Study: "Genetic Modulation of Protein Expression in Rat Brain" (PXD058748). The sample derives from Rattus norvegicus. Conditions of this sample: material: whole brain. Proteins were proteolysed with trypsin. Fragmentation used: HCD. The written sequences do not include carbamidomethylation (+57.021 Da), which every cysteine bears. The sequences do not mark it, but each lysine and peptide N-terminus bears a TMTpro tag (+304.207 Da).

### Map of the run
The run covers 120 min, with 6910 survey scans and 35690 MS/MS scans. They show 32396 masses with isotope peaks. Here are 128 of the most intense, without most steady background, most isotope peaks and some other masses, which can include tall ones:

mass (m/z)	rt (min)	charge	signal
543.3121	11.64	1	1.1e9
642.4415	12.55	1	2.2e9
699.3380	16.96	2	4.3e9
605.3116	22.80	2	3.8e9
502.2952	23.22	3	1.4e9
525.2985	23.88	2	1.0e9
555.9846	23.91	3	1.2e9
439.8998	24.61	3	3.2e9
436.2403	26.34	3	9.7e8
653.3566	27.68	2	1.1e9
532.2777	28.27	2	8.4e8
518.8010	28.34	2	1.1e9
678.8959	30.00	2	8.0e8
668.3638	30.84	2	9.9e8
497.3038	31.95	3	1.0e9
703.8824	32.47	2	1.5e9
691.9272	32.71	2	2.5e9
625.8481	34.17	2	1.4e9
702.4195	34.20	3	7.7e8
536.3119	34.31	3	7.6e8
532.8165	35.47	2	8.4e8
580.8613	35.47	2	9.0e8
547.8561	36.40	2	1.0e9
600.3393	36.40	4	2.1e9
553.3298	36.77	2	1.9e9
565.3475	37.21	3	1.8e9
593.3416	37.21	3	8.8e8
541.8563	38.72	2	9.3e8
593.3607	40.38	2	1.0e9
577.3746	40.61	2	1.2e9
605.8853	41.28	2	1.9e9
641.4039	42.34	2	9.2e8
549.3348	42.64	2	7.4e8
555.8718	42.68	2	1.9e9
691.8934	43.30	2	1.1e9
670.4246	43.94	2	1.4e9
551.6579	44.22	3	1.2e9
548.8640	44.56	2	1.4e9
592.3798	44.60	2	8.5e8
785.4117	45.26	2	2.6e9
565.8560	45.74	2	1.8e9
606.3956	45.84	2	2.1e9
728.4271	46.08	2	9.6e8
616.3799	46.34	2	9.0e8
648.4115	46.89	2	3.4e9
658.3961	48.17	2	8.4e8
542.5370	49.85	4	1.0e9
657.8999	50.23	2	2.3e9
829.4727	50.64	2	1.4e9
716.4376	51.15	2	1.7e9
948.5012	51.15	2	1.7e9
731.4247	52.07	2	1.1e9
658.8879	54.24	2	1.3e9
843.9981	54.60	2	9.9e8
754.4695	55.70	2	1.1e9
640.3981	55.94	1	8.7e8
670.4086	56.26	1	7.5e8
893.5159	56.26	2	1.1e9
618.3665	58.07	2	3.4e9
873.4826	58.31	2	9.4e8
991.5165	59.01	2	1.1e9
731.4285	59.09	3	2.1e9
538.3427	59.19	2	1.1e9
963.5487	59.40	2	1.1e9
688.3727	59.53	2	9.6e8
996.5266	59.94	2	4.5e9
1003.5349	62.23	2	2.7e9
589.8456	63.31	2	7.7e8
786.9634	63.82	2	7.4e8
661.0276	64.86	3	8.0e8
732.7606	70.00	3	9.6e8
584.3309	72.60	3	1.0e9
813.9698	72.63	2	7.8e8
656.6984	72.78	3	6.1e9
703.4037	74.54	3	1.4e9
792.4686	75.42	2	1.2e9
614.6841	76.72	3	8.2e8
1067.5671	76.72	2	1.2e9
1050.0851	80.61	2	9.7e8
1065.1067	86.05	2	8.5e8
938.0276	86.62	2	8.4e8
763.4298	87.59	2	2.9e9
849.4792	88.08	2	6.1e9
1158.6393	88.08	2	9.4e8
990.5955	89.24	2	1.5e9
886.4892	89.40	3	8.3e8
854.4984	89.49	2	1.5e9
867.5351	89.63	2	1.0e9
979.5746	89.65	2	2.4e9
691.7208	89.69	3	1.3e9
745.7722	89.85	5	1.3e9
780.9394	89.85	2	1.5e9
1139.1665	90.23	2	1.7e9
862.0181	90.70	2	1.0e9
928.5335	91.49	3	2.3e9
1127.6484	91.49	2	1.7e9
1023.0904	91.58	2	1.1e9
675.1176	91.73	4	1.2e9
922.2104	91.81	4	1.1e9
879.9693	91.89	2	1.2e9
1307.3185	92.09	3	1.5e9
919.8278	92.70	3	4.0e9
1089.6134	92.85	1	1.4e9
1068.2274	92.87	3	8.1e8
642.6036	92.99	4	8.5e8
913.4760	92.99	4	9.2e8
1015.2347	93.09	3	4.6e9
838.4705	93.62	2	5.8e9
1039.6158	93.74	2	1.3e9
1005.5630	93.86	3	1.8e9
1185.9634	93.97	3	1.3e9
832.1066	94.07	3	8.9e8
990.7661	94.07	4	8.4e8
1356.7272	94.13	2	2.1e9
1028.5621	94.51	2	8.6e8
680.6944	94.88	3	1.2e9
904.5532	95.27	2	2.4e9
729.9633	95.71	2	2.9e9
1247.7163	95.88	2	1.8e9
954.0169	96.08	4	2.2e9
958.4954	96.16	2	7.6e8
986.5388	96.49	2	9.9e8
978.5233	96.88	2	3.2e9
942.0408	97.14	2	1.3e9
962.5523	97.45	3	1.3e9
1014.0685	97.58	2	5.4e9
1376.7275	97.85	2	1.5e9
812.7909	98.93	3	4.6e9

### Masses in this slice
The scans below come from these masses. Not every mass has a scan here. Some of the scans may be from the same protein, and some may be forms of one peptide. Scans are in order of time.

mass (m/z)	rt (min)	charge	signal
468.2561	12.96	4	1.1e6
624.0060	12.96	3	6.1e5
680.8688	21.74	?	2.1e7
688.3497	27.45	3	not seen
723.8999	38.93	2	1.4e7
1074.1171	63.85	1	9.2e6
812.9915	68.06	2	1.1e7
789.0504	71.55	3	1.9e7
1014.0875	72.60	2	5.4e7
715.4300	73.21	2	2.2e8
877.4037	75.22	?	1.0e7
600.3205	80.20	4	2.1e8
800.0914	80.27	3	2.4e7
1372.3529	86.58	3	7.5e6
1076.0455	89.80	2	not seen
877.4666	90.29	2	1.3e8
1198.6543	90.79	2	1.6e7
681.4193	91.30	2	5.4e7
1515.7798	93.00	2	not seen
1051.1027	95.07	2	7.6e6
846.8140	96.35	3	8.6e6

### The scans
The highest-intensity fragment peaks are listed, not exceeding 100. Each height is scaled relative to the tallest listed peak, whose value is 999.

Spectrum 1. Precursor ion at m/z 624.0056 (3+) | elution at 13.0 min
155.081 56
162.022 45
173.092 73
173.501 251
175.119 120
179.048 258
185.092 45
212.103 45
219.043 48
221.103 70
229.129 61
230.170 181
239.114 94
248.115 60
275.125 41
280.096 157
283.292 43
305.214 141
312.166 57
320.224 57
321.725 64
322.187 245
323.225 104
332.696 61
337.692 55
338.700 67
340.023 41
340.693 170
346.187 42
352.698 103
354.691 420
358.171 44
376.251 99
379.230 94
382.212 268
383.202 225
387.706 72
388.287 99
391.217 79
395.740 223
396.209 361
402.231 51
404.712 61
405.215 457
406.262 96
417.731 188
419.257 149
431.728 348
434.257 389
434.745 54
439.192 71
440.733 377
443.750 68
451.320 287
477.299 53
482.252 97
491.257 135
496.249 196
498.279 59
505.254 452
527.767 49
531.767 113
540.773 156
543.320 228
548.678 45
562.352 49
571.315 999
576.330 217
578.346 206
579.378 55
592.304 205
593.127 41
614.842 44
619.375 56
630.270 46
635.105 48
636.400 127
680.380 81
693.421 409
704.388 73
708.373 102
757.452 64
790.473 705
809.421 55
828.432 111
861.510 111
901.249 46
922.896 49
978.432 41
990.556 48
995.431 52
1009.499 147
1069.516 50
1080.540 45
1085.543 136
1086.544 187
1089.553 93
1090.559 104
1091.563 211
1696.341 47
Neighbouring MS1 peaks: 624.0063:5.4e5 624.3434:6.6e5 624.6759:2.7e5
Marked peaks:
ion	m/z
y1	451.32
y2	579.38
y3	636.40
y4	693.42
y5	790.47
y5++	395.74
y6	861.51
y7	990.56
b1	434.26
b2	571.32
b3	708.37
b3++	354.69
b4	809.42
b4++	405.22
b5++	440.73
b6	1009.50
b6++	505.25
b7	1080.54
b7++	540.77
y2-NH3	562.35
y3-NH3	619.38
y4-NH3++	338.70
b4-H2O++	396.21
b5-H2O++	431.73
b6-H2O++	496.25
b7-H2O++	531.77
a1	406.26
a2	543.32
a3	680.38
int. PG	155.08
int. TA	173.09
int. PGG	212.10
int. HT-H2O	221.10
int. HT	239.11
int. HH	275.13
int. HTAE	439.19
whole tag	305.21
Interpretation: EHHTAEAPGGQK (high)

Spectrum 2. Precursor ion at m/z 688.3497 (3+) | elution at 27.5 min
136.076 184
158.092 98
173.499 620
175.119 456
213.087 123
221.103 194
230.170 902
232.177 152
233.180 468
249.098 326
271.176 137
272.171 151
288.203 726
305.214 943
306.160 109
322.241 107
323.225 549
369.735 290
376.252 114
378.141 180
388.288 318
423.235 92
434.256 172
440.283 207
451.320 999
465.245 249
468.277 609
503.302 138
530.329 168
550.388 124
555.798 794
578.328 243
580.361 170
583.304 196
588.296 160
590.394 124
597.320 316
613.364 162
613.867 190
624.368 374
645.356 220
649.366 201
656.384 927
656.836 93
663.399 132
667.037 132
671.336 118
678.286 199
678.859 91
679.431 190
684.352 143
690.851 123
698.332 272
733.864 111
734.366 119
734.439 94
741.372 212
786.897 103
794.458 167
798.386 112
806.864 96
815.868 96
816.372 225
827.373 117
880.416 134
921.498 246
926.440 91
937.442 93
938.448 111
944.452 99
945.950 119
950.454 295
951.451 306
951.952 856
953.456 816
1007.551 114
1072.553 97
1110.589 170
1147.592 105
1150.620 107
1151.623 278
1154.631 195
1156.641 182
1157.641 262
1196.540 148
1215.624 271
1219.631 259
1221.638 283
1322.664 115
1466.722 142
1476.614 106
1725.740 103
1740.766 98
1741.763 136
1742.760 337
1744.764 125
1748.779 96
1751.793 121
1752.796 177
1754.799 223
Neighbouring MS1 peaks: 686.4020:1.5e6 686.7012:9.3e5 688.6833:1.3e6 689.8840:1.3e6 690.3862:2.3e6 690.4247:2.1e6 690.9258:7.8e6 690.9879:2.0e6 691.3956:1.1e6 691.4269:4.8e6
Marked peaks:
ion	m/z
y1	451.32
y3++	369.74
y4++	434.26
y7	1110.59
y7++	555.80
y9	1322.66
y11	1466.72
y11++	733.86
y12++	798.39
b1	468.28
b2	597.32
b3	684.35
b4	741.37
b6	953.46
b9	1196.54
b12++	806.86
y2-NH3	590.39
a1	440.28
imm Y	136.08
whole tag	305.21
y11++ isotope	734.37
Interpretation: YESGPDGGEEMRK (high)

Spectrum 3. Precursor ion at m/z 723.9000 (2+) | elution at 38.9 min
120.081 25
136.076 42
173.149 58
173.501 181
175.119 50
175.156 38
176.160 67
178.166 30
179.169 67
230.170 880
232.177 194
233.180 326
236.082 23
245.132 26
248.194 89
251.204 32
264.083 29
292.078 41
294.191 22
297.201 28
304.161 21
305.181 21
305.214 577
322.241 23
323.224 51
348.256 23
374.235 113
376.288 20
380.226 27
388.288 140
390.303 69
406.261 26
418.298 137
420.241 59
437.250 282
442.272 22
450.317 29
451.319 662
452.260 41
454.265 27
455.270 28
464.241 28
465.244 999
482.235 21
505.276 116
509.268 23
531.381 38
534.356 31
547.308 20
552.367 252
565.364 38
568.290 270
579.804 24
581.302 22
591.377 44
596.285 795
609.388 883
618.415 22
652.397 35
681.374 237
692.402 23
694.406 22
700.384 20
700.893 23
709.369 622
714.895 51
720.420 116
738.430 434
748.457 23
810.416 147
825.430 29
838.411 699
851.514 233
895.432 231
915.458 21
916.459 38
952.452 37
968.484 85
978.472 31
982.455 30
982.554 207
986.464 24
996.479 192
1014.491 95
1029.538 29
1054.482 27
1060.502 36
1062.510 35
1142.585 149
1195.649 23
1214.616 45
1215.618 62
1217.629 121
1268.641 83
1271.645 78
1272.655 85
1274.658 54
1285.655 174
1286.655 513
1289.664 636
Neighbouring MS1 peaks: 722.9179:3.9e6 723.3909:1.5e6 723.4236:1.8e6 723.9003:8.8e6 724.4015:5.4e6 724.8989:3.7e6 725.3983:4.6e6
Marked peaks:
ion	m/z
y1	451.32
y2	552.37
y3	609.39
y4	738.43
y5	851.51
y6	982.55
b1	465.24
b2	596.29
b3	709.37
b4	838.41
b5	895.43
b6	996.48
y2-H2O	534.36
y3-H2O	591.38
y4-H2O	720.42
b6-H2O	978.47
a1	437.25
a2	568.29
a3	681.37
a4	810.42
a6	968.48
precursor-H2O++	714.90
int. ML	245.13
whole tag	305.21
Interpretation: CMLEGTK (high)

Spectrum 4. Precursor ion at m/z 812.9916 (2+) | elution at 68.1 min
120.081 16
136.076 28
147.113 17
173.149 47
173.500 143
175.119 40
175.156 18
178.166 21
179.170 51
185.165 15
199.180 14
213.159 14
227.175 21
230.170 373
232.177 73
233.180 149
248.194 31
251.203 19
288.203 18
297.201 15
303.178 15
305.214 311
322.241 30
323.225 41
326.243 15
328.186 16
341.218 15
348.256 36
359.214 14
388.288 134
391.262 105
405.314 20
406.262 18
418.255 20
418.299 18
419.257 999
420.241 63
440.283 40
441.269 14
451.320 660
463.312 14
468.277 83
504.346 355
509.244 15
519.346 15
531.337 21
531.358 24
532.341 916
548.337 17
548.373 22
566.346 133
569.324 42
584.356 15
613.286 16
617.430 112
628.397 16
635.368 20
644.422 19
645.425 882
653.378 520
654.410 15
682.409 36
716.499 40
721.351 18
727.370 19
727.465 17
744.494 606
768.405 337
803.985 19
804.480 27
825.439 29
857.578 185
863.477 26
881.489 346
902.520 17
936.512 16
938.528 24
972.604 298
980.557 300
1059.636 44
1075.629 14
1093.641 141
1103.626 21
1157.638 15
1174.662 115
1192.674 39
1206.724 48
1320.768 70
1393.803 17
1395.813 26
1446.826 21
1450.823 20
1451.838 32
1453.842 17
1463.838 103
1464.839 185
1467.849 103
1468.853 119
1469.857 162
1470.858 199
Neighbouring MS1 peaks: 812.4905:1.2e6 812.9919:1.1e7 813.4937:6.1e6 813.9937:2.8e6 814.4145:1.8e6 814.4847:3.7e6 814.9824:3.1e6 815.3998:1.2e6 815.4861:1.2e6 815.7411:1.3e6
Marked peaks:
ion	m/z
y1	451.32
y2	566.35
y3	653.38
y4	768.41
y5	881.49
y6	980.56
y7	1093.64
y8	1206.72
b1	419.26
b2	532.34
b3	645.43
b4	744.49
b5	857.58
b6	972.60
b7	1059.64
b8	1174.66
y2-H2O	548.34
y3-H2O	635.37
y5-H2O	863.48
y7-H2O	1075.63
b3-NH3	628.40
b4-NH3	727.47
b8-NH3	1157.64
a1	391.26
a2	504.35
a3	617.43
a4	716.50
precursor-H2O++	803.99
precursor-NH3++	804.48
int. IV-CO	185.17
int. II-CO	199.18
int. IV	213.16
int. II	227.18
int. IIV	326.24
int. VLD	328.19
int. IVLD	441.27
whole tag	305.21
Interpretation: NIIVLDSDK (high)

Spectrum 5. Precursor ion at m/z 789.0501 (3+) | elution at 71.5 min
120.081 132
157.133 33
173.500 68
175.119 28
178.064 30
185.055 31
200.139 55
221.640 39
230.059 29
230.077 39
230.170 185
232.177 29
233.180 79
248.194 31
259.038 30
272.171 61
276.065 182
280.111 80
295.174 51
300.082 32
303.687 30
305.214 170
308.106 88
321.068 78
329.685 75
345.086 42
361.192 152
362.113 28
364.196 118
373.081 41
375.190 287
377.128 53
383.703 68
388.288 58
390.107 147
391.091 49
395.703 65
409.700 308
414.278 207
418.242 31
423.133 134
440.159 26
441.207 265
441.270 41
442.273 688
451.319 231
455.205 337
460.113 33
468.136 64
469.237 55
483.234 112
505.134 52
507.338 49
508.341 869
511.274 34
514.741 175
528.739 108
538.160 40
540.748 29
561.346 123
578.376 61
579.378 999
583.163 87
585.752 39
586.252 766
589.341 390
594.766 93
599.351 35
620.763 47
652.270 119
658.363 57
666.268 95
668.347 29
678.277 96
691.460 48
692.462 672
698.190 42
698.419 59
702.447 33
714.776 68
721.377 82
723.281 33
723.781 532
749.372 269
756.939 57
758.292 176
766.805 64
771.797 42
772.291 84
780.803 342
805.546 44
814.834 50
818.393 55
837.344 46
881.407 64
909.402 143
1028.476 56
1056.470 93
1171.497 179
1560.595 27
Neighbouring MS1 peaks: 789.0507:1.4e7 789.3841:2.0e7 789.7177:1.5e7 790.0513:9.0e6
Marked peaks:
ion	m/z
y1	451.32
y2	508.34
y3	579.38
y4	692.46
y5	805.55
b1	442.27
b1++	221.64
b2	589.34
b2++	295.17
b3	749.37
b3++	375.19
b4	909.40
b4++	455.21
b5	1056.47
b5++	528.74
b6	1171.50
b6++	586.25
b7++	666.27
b8++	723.78
b9	1560.60
b9++	780.80
b10++	837.34
b8-H2O++	714.78
b9-H2O++	771.80
b9-NH3++	772.29
a1	414.28
a2	561.35
a3	721.38
a4	881.41
a5	1028.48
int. DN	230.08
int. DC	276.07
int. FC-CO	280.11
int. FC	308.11
int. CC	321.07
int. CDN	390.11
int. DCD	391.09
int. CFD	423.13
int. FCC	468.14
int. DCDN	505.13
int. FDCD	538.16
int. CCFD	583.16
imm F	120.08
whole tag	305.21
Interpretation: HFCCFDCDNILAGK (high)

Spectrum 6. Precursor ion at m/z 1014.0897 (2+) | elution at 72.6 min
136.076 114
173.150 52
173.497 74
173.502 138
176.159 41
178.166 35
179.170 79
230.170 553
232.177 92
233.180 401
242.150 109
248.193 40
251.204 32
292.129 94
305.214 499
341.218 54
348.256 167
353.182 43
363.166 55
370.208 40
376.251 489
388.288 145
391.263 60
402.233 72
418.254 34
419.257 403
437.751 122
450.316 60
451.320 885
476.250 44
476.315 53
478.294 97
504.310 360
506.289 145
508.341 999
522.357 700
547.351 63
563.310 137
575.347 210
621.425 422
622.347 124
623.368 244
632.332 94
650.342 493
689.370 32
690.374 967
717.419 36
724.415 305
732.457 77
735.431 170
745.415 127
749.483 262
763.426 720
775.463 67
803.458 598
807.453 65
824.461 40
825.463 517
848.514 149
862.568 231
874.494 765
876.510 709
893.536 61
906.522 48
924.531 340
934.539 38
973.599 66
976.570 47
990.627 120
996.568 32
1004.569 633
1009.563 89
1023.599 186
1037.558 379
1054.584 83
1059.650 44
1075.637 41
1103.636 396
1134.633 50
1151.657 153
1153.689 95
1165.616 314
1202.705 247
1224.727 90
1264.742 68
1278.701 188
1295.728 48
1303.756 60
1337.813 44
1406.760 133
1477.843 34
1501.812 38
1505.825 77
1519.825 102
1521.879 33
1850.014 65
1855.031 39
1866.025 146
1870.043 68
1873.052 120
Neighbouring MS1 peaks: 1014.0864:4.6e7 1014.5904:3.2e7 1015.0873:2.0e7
Marked peaks:
ion	m/z
y1	451.32
y2	522.36
y3	621.43
y4	749.48
y5	862.57
y6	990.63
y7	1153.69
y8	1224.73
y9	1337.81
b1	376.25
b2	504.31
b3	575.35
b4	690.37
b5	803.46
b6	874.49
b7	1037.56
b8	1165.62
b9	1278.70
b10	1406.76
b11	1505.83
y4-NH3	732.46
y6-NH3	973.60
a1	348.26
a2	476.32
a3	547.35
a5	775.46
a7	1009.56
int. LQV	341.22
int. AYQ	363.17
int. QLQ	370.21
int. LAYQ	476.25
imm Y	136.08
whole tag	305.21
Interpretation: AQADLAYQLQVAK (high)

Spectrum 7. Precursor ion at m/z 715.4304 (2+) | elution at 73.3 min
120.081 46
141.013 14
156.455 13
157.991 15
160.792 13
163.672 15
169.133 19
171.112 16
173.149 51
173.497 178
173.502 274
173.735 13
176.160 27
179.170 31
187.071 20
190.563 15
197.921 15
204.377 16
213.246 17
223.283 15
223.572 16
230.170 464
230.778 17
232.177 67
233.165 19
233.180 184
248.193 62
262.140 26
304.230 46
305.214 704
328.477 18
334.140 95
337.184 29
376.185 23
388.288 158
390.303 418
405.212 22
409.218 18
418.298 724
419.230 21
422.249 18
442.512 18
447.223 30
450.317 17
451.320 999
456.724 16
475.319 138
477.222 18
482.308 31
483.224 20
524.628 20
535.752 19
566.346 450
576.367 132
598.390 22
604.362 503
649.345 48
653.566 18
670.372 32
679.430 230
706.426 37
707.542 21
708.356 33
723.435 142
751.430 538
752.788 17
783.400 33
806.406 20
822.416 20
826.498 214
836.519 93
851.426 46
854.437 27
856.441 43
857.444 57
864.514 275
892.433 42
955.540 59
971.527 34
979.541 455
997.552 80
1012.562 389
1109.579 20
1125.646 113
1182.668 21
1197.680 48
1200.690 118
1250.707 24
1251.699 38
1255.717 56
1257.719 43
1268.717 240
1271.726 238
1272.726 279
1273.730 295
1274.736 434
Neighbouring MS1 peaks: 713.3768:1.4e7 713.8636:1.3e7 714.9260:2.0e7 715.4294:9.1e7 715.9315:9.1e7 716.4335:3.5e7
Marked peaks: none
Interpretation: no confident match

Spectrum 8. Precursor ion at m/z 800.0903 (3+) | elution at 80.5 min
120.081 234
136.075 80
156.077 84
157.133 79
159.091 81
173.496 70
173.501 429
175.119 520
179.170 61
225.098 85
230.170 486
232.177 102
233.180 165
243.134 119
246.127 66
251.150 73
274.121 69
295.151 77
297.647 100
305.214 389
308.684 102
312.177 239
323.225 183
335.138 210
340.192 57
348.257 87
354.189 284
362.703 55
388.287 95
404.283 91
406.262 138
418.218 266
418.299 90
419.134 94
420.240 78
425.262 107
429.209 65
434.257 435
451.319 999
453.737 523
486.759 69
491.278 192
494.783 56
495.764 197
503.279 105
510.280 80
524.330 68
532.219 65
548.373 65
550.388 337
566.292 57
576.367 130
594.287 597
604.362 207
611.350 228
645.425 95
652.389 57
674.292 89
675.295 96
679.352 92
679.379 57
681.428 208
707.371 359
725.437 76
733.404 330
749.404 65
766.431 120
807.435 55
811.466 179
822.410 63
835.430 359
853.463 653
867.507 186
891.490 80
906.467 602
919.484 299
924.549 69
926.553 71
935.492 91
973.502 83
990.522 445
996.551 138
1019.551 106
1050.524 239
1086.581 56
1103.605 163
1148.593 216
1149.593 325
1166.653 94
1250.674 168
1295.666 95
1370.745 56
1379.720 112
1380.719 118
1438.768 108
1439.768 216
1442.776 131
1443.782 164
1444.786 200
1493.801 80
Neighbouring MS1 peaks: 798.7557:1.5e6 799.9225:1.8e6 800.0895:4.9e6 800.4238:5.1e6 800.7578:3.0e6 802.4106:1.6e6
Marked peaks:
ion	m/z
y1	175.12
y2	312.18
y3	425.26
y4	524.33
y5	652.39
y6	766.43
y7	853.46
y8	990.52
y8++	495.76
y9	1103.61
y10	1250.67
y11	1379.72
b1	434.26
b2	594.29
b3	707.37
b4	835.43
b5	906.47
b6	1019.55
b7	1148.59
b8	1295.67
y2-NH3	295.15
y6-NH3	749.40
y8-NH3	973.50
y8-H2O++	486.76
y9-NH3	1086.58
a1	406.26
a2	566.29
a3	679.38
a4	807.44
int. SNQV	429.21
imm F	120.08
whole tag	305.21
y11 isotope	1380.72
Interpretation: ECLQALEFLHSNQVIHR (high)

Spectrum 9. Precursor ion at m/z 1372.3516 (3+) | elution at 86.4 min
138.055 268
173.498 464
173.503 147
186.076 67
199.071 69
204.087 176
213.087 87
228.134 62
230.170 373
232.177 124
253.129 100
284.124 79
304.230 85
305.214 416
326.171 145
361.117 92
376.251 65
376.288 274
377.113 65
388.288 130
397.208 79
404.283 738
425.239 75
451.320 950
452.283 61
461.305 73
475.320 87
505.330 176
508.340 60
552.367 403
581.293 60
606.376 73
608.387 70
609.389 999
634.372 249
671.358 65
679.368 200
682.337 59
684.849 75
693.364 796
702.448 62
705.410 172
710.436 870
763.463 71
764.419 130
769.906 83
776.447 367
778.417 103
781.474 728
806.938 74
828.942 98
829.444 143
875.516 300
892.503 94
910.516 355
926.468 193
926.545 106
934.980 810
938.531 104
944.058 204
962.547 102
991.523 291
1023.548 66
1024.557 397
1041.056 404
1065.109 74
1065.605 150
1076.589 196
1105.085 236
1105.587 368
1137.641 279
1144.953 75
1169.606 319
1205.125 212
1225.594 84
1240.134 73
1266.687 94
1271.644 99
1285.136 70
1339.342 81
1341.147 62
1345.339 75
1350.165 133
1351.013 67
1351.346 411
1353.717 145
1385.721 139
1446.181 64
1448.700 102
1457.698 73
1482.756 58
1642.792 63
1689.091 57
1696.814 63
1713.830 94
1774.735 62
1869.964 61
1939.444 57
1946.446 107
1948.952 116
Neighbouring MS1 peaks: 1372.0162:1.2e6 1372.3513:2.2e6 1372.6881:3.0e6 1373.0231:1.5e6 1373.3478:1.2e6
Marked peaks:
ion	m/z
y1	451.32
y2	552.37
y3	609.39
y4	710.44
y5	781.47
y6	910.52
y7	1024.56
y8	1137.64
y9	1266.69
y10	1353.72
y11	1482.76
y12	1642.79
y13	1713.83
b1	404.28
b2	505.33
b3	634.37
b4	705.41
b5	776.45
b6	875.52
b7	962.55
b8	1076.59
y5-H2O	763.46
y6-H2O	892.50
y13-NH3	1696.81
b11-CH4SO	1385.72
a1	376.29
a3	606.38
precursor-CH4SO+++	1351.01
int. PD	213.09
int. VQ	228.13
int. PEG	284.12
int. PDL	326.17
int. EAC	361.12
int. CES	377.11
int. PEGL	397.21
int. PDLV	425.24
int. PDLVQE	682.34
whole tag	305.21
Interpretation: VTEAAVSNM(ox)PEGLTPDLVQEACESELNEATGTK (high)

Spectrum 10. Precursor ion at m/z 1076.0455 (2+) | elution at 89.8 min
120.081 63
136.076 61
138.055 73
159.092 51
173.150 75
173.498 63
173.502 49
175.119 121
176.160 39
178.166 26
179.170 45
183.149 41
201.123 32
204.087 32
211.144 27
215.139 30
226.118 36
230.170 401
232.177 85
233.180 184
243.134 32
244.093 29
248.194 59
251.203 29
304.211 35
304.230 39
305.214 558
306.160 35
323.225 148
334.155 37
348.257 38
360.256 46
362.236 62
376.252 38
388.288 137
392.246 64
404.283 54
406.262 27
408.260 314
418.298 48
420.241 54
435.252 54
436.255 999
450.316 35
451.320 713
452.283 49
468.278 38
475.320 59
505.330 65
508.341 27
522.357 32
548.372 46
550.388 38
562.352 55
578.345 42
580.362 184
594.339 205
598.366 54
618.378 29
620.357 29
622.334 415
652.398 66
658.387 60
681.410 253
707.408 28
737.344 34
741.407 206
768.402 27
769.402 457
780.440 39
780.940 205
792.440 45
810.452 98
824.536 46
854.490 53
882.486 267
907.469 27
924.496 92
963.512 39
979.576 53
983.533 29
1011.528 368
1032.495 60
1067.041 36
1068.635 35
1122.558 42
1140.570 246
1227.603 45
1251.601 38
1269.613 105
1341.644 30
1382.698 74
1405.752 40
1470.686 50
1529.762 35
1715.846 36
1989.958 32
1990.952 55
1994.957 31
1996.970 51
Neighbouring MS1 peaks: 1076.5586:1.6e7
Marked peaks:
ion	m/z
y1	451.32
y2	580.36
y3	681.41
y4	810.45
y5	924.50
y8	1269.61
y9	1382.70
y10	1529.76
y11	1715.85
b1	436.26
b2	622.33
b3	769.40
b4	882.49
b5	1011.53
b6	1140.57
b7	1227.60
b8	1341.64
b9	1470.69
y2-H2O	562.35
y4-H2O	792.44
y5-NH3	907.47
y8-H2O	1251.60
b6-H2O	1122.56
a1	408.26
a2	594.34
a3	741.41
a4	854.49
a5	983.53
precursor-H2O++	1067.04
int. LE-CO	215.14
int. LE	243.13
int. NE	244.09
int. WF-CO	306.16
int. WF	334.16
imm F	120.08
imm W	159.09
whole tag	305.21
Interpretation: MWFLEESNETEK (high)

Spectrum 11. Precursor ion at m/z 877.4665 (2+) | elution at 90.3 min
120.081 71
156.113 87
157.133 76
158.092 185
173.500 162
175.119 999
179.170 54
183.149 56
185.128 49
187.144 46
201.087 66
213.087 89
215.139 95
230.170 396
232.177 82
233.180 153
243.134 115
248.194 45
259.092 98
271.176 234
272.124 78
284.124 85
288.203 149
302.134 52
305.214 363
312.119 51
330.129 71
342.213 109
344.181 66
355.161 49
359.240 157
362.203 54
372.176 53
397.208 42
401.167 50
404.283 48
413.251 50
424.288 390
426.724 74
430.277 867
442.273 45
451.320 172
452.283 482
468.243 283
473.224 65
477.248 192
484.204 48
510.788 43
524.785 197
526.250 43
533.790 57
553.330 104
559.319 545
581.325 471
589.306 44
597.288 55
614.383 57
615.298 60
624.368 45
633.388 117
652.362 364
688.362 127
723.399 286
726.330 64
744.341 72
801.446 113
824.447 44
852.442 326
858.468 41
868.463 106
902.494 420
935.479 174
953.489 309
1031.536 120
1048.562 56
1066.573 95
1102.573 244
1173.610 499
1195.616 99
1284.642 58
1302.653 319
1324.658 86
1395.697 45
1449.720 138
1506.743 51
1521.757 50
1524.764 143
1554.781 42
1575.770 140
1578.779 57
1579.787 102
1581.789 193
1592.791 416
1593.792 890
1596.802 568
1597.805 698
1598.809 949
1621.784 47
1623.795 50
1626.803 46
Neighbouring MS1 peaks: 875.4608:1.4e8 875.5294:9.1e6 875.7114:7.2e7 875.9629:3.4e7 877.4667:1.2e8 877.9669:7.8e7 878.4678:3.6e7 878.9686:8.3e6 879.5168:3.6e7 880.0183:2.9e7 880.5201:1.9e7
Marked peaks:
ion	m/z
y1	175.12
y2	288.20
y3	359.24
y4	430.28
y5	559.32
y6	688.36
y7	801.45
y8	902.49
y9	1031.54
y10	1102.57
y11	1173.61
y12	1302.65
b1	452.28
b2	581.33
b3	652.36
b4	723.40
b5	852.44
b6	953.49
b7	1066.57
b8	1195.62
b9	1324.66
b10	1395.70
y1-NH3	158.09
y2-NH3	271.18
y3-NH3	342.21
y4-NH3	413.25
y12-H2O	1284.64
b6-H2O	935.48
b7-H2O	1048.56
a1	424.29
a2	553.33
a3	624.37
a5	824.45
precursor-H2O++	868.46
int. AL-CO	157.13
int. AL	185.13
int. TL-CO	187.14
int. EA	201.09
int. TL	215.14
int. LE	243.13
int. EE	259.09
int. EAA	272.12
int. AET-H2O	284.12
int. AET	302.13
int. EEA-H2O	312.12
int. EEA	330.13
int. ETL	344.18
int. LEE	372.18
int. EAAE	401.17
int. ETLE	473.22
imm F	120.08
whole tag	305.21
Interpretation: FEAAETLEEAALR (high)

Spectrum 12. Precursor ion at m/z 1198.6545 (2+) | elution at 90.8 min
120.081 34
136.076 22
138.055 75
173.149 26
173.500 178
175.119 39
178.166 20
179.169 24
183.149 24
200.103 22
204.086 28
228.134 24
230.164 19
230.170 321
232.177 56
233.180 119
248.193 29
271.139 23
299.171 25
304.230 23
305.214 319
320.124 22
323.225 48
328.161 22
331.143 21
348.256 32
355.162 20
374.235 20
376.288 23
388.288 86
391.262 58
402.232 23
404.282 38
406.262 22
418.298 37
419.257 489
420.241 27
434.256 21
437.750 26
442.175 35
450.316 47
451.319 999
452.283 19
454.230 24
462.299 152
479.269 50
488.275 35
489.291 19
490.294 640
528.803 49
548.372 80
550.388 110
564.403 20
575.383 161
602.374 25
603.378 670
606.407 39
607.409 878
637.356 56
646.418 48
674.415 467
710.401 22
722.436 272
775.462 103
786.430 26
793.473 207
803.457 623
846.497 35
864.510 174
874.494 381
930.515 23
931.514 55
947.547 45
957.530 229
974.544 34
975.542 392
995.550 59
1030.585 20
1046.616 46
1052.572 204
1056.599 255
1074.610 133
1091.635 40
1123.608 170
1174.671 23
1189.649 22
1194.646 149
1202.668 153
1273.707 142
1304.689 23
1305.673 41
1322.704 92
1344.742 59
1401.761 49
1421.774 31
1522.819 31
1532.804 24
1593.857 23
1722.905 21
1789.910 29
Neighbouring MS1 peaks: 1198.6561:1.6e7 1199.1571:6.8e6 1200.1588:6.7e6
Marked peaks:
ion	m/z
y1	451.32
y2	550.39
y3	607.41
y4	722.44
y5	793.47
y6	864.51
y7	995.55
y8	1052.57
y9	1123.61
y10	1194.65
y11	1322.70
y12	1421.77
y13	1522.82
y14	1593.86
y15	1722.91
b1	419.26
b2	490.29
b3	603.38
b4	674.42
b5	803.46
b6	874.49
b7	975.54
b8	1074.61
b9	1202.67
b10	1273.71
b11	1344.74
b12	1401.76
b13	1532.80
b16	1789.91
y5-H2O	775.46
y6-H2O	846.50
y11-H2O	1304.69
y11-NH3	1305.67
b5-NH3	786.43
b7-H2O	957.53
b8-H2O	1056.60
a1	391.26
a2	462.30
a3	575.38
a4	646.42
a7	947.55
a8	1046.62
a9	1174.67
precursor-H2O++	1189.65
int. QA	200.10
int. VQ	228.13
int. QAA	271.14
int. VQA	299.17
int. QAAG	328.16
int. AAGM	331.14
whole tag	305.21
Interpretation: NALAEATVQAAGMAADGVK (high)

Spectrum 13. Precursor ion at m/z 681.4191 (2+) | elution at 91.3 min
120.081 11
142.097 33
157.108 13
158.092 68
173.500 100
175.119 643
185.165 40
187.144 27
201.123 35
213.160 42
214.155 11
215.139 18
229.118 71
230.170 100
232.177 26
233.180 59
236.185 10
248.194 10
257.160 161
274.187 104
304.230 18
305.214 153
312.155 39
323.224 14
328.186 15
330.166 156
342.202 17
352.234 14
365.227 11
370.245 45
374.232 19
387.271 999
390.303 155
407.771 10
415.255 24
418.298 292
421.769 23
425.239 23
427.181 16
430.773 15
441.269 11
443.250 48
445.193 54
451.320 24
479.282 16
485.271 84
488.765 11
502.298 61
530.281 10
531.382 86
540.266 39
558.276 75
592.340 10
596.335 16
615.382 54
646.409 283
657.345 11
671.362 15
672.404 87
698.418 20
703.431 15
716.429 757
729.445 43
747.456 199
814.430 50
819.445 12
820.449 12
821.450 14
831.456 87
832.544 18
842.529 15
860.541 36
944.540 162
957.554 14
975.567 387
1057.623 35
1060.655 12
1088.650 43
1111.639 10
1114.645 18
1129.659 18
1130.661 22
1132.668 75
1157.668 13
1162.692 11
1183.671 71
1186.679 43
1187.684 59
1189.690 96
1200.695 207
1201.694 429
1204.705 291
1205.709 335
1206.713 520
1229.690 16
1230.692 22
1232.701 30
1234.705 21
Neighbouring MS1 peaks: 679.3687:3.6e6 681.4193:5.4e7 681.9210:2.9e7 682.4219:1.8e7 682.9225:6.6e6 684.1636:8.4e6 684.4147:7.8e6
Marked peaks:
ion	m/z
y1	175.12
y2	274.19
y3	387.27
y4	502.30
y5	615.38
y6	716.43
y7	831.46
y8	944.54
b1	418.30
b2	531.38
b3	646.41
b4	747.46
b5	860.54
b6	975.57
b7	1088.65
y1-H2O	157.11
y1-NH3	158.09
y2-NH3	257.16
y3-NH3	370.25
y4-NH3	485.27
y6-H2O	698.42
y7-NH3	814.43
b4-H2O	729.45
b5-H2O	842.53
b6-H2O	957.55
a1	390.30
a5	832.54
a7	1060.66
int. IV-CO	185.17
int. TI-CO	187.14
int. LD-CO	201.12
int. IV	213.16
int. TI	215.14
int. LD	229.12
int. LDT-H2O	312.16
int. DIV	328.19
int. LDT	330.17
int. IDI	342.20
int. IDIV	441.27
int. LDTI	443.25
int. DTID	445.19
whole tag	305.21
Interpretation: ILDTIDIVR (high)

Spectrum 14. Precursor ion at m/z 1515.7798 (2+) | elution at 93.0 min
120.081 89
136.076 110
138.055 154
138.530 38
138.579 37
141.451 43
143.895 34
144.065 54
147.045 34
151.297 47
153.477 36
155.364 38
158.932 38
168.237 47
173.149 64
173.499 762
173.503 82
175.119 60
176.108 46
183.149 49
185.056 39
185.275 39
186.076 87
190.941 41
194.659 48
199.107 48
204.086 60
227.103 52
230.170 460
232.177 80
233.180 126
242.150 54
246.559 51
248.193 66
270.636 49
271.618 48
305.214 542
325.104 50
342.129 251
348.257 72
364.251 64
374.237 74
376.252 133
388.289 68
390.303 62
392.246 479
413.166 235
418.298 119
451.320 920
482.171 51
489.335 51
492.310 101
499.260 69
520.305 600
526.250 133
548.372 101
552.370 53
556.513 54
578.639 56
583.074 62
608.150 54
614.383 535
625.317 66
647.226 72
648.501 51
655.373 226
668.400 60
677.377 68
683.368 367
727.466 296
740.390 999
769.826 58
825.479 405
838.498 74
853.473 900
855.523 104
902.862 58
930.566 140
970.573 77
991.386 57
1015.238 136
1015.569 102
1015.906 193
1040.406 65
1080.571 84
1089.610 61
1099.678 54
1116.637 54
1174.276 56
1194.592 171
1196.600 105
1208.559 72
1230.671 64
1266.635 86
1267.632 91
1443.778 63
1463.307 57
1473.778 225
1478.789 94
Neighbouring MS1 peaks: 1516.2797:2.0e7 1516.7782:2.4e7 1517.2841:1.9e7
Marked peaks:
ion	m/z
y1	451.32
y2	614.38
y3	727.47
y4	855.52
y6	1116.64
y7	1230.67
b1	392.25
b2	520.31
b3	683.37
b4	740.39
b5	853.47
b8	1194.59
y4-NH3	838.50
a1	364.25
a2	492.31
a3	655.37
a5	825.48
int. PE-CO	199.11
int. PE	227.10
int. QL	242.15
int. PED	342.13
int. PEDA	413.17
int. PEDAI	526.25
int. PEDAIV	625.32
imm F	120.08
imm Y	136.08
whole tag	305.21
Interpretation: SQYGLPEDAIVYCNFNQLYK (high)

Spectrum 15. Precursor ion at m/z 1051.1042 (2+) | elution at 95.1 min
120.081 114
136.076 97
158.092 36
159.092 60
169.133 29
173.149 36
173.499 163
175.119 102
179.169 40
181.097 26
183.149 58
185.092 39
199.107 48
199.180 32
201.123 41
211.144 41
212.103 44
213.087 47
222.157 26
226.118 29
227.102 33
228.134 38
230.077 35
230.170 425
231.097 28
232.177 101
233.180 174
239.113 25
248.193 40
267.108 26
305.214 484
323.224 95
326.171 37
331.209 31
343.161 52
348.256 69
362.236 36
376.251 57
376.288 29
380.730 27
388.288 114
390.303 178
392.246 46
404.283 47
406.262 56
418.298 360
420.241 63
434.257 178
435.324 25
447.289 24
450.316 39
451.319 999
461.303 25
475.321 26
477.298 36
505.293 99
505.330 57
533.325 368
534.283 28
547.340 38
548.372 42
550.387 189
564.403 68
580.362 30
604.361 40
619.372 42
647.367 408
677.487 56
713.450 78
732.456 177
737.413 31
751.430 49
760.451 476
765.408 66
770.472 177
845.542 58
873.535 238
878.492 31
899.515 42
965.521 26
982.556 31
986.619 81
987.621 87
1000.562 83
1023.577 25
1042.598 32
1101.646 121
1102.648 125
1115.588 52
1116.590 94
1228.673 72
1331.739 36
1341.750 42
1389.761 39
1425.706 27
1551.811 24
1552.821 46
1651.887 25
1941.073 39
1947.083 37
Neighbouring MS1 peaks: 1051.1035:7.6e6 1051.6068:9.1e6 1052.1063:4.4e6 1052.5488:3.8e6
Marked peaks:
ion	m/z
y1	451.32
y2	550.39
y3	713.45
y4	770.47
y5	899.52
y6	1000.56
y7	1115.59
y8	1228.67
y9	1341.75
b1	418.30
b2	533.33
b3	647.37
b4	760.45
b5	873.54
b6	986.62
b7	1101.65
b9	1331.74
b11	1551.81
y6-H2O	982.56
a1	390.30
a2	505.33
a3	619.37
a4	732.46
a5	845.54
precursor-NH3++	1042.60
int. TE-H2O	213.09
int. NL	228.13
int. DN	230.08
int. TE	231.10
int. DNL	343.16
imm Y	136.08
whole tag	305.21
b6 isotope	987.62
b7 isotope	1102.65
Interpretation: LDNLLLDTEGYVK (high)

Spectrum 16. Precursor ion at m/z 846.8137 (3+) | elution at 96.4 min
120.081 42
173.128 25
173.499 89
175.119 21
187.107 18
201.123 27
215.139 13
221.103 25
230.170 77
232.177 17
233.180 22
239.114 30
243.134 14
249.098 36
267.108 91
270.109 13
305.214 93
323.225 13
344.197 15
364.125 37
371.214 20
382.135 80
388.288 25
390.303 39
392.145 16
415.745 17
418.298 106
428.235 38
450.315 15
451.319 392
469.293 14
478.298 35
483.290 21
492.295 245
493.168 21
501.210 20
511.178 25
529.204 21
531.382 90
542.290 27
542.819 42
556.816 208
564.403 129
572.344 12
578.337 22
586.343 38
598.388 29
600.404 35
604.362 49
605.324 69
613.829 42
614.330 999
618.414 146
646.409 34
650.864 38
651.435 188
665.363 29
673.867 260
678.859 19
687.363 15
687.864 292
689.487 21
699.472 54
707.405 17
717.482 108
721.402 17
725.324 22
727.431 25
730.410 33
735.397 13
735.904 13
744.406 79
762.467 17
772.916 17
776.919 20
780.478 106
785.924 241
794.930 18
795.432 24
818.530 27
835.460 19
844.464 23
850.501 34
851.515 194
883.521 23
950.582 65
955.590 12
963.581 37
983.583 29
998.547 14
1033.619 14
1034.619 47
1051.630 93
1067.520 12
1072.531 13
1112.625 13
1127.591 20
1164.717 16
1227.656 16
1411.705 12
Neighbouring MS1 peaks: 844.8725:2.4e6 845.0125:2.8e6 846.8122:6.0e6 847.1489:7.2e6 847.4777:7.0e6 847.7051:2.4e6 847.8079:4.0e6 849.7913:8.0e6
Marked peaks:
ion	m/z
y1	451.32
y2	564.40
y3	651.44
y4	780.48
y5	851.52
y6	950.58
y7	1051.63
y8	1164.72
b1	418.30
b2	531.38
b3	618.41
b4	717.48
b6	983.58
b6++	492.30
b7	1112.63
b7++	556.82
b8	1227.66
b8++	614.33
b9++	687.86
b10++	744.41
b11++	794.93
b12++	844.46
y4-H2O	762.47
y7-H2O	1033.62
b3-H2O	600.40
b4-H2O	699.47
b6-H2O++	483.29
b8-H2O++	605.32
b9-H2O++	678.86
b10-H2O++	735.40
b11-H2O++	785.92
b12-H2O++	835.46
a1	390.30
a4	689.49
a6	955.59
int. LS-CO	173.13
int. SV	187.11
int. LS	201.12
int. LT	215.14
int. EH-CO	239.11
int. EH-H2O	249.10
int. EH	267.11
int. HED-H2O	364.13
int. HED	382.14
int. EDF	392.15
int. EHED	511.18
int. HEDF	529.20
imm F	120.08
whole tag	305.21
b10-H2O++ isotope	735.90
b11++ isotope	795.43
Interpretation: LLSVEHEDFLTVAESLK (high)

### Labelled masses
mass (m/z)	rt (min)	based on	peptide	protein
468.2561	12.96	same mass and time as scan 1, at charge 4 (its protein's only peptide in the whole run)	EHHTAEAPGGQK	Camsap2 (rests on one peptide)
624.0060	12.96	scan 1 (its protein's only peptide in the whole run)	EHHTAEAPGGQK	Camsap2 (rests on one peptide)
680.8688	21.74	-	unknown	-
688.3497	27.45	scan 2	YESGPDGGEEMRK	a variant or close relative of Klc1
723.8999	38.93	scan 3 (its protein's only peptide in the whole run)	CMLEGTK	Sparcl1 (rests on one peptide)
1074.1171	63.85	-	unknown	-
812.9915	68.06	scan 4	NIIVLDSDK	Vps13a
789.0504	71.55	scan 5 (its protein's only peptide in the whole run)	HFCCFDCDNILAGK	Tes (rests on one peptide)
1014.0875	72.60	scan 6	AQADLAYQLQVAK	Flot1
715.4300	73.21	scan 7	unknown	-
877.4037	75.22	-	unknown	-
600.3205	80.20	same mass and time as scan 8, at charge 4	ECLQALEFLHSNQVIHR	Pak1
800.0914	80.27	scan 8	ECLQALEFLHSNQVIHR	Pak1
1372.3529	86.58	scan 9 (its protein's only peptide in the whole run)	VTEAAVSNM(ox)PEGLTPDLVQEACESELNEATGTK	Rtn4 (rests on one peptide)
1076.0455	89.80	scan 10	MWFLEESNETEK	Vps13a
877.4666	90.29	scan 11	FEAAETLEEAALR	Klc1
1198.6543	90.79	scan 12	NALAEATVQAAGMAADGVK	Vps13a
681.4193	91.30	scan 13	ILDTIDIVR	Pitpnm1
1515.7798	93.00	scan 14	SQYGLPEDAIVYCNFNQLYK	Ogt
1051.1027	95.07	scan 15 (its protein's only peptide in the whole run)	LDNLLLDTEGYVK	Pkn1 (rests on one peptide)
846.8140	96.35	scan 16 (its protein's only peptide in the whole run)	LLSVEHEDFLTVAESLK	Rcbtb1 (rests on one peptide)

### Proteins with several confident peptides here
- Scans 2 and 11: 2 peptides of Kinesin light chain 1 (Klc1, P37285) or of its close relatives.
- Scans 4, 10 and 12: 3 peptides of Vacuolar protein sorting 13 homolog A (Vps13a, A0A8I5ZVN0). These scans cover residues 1095-1103, 1176-1194 and 1690-1701 of its 3456 residues.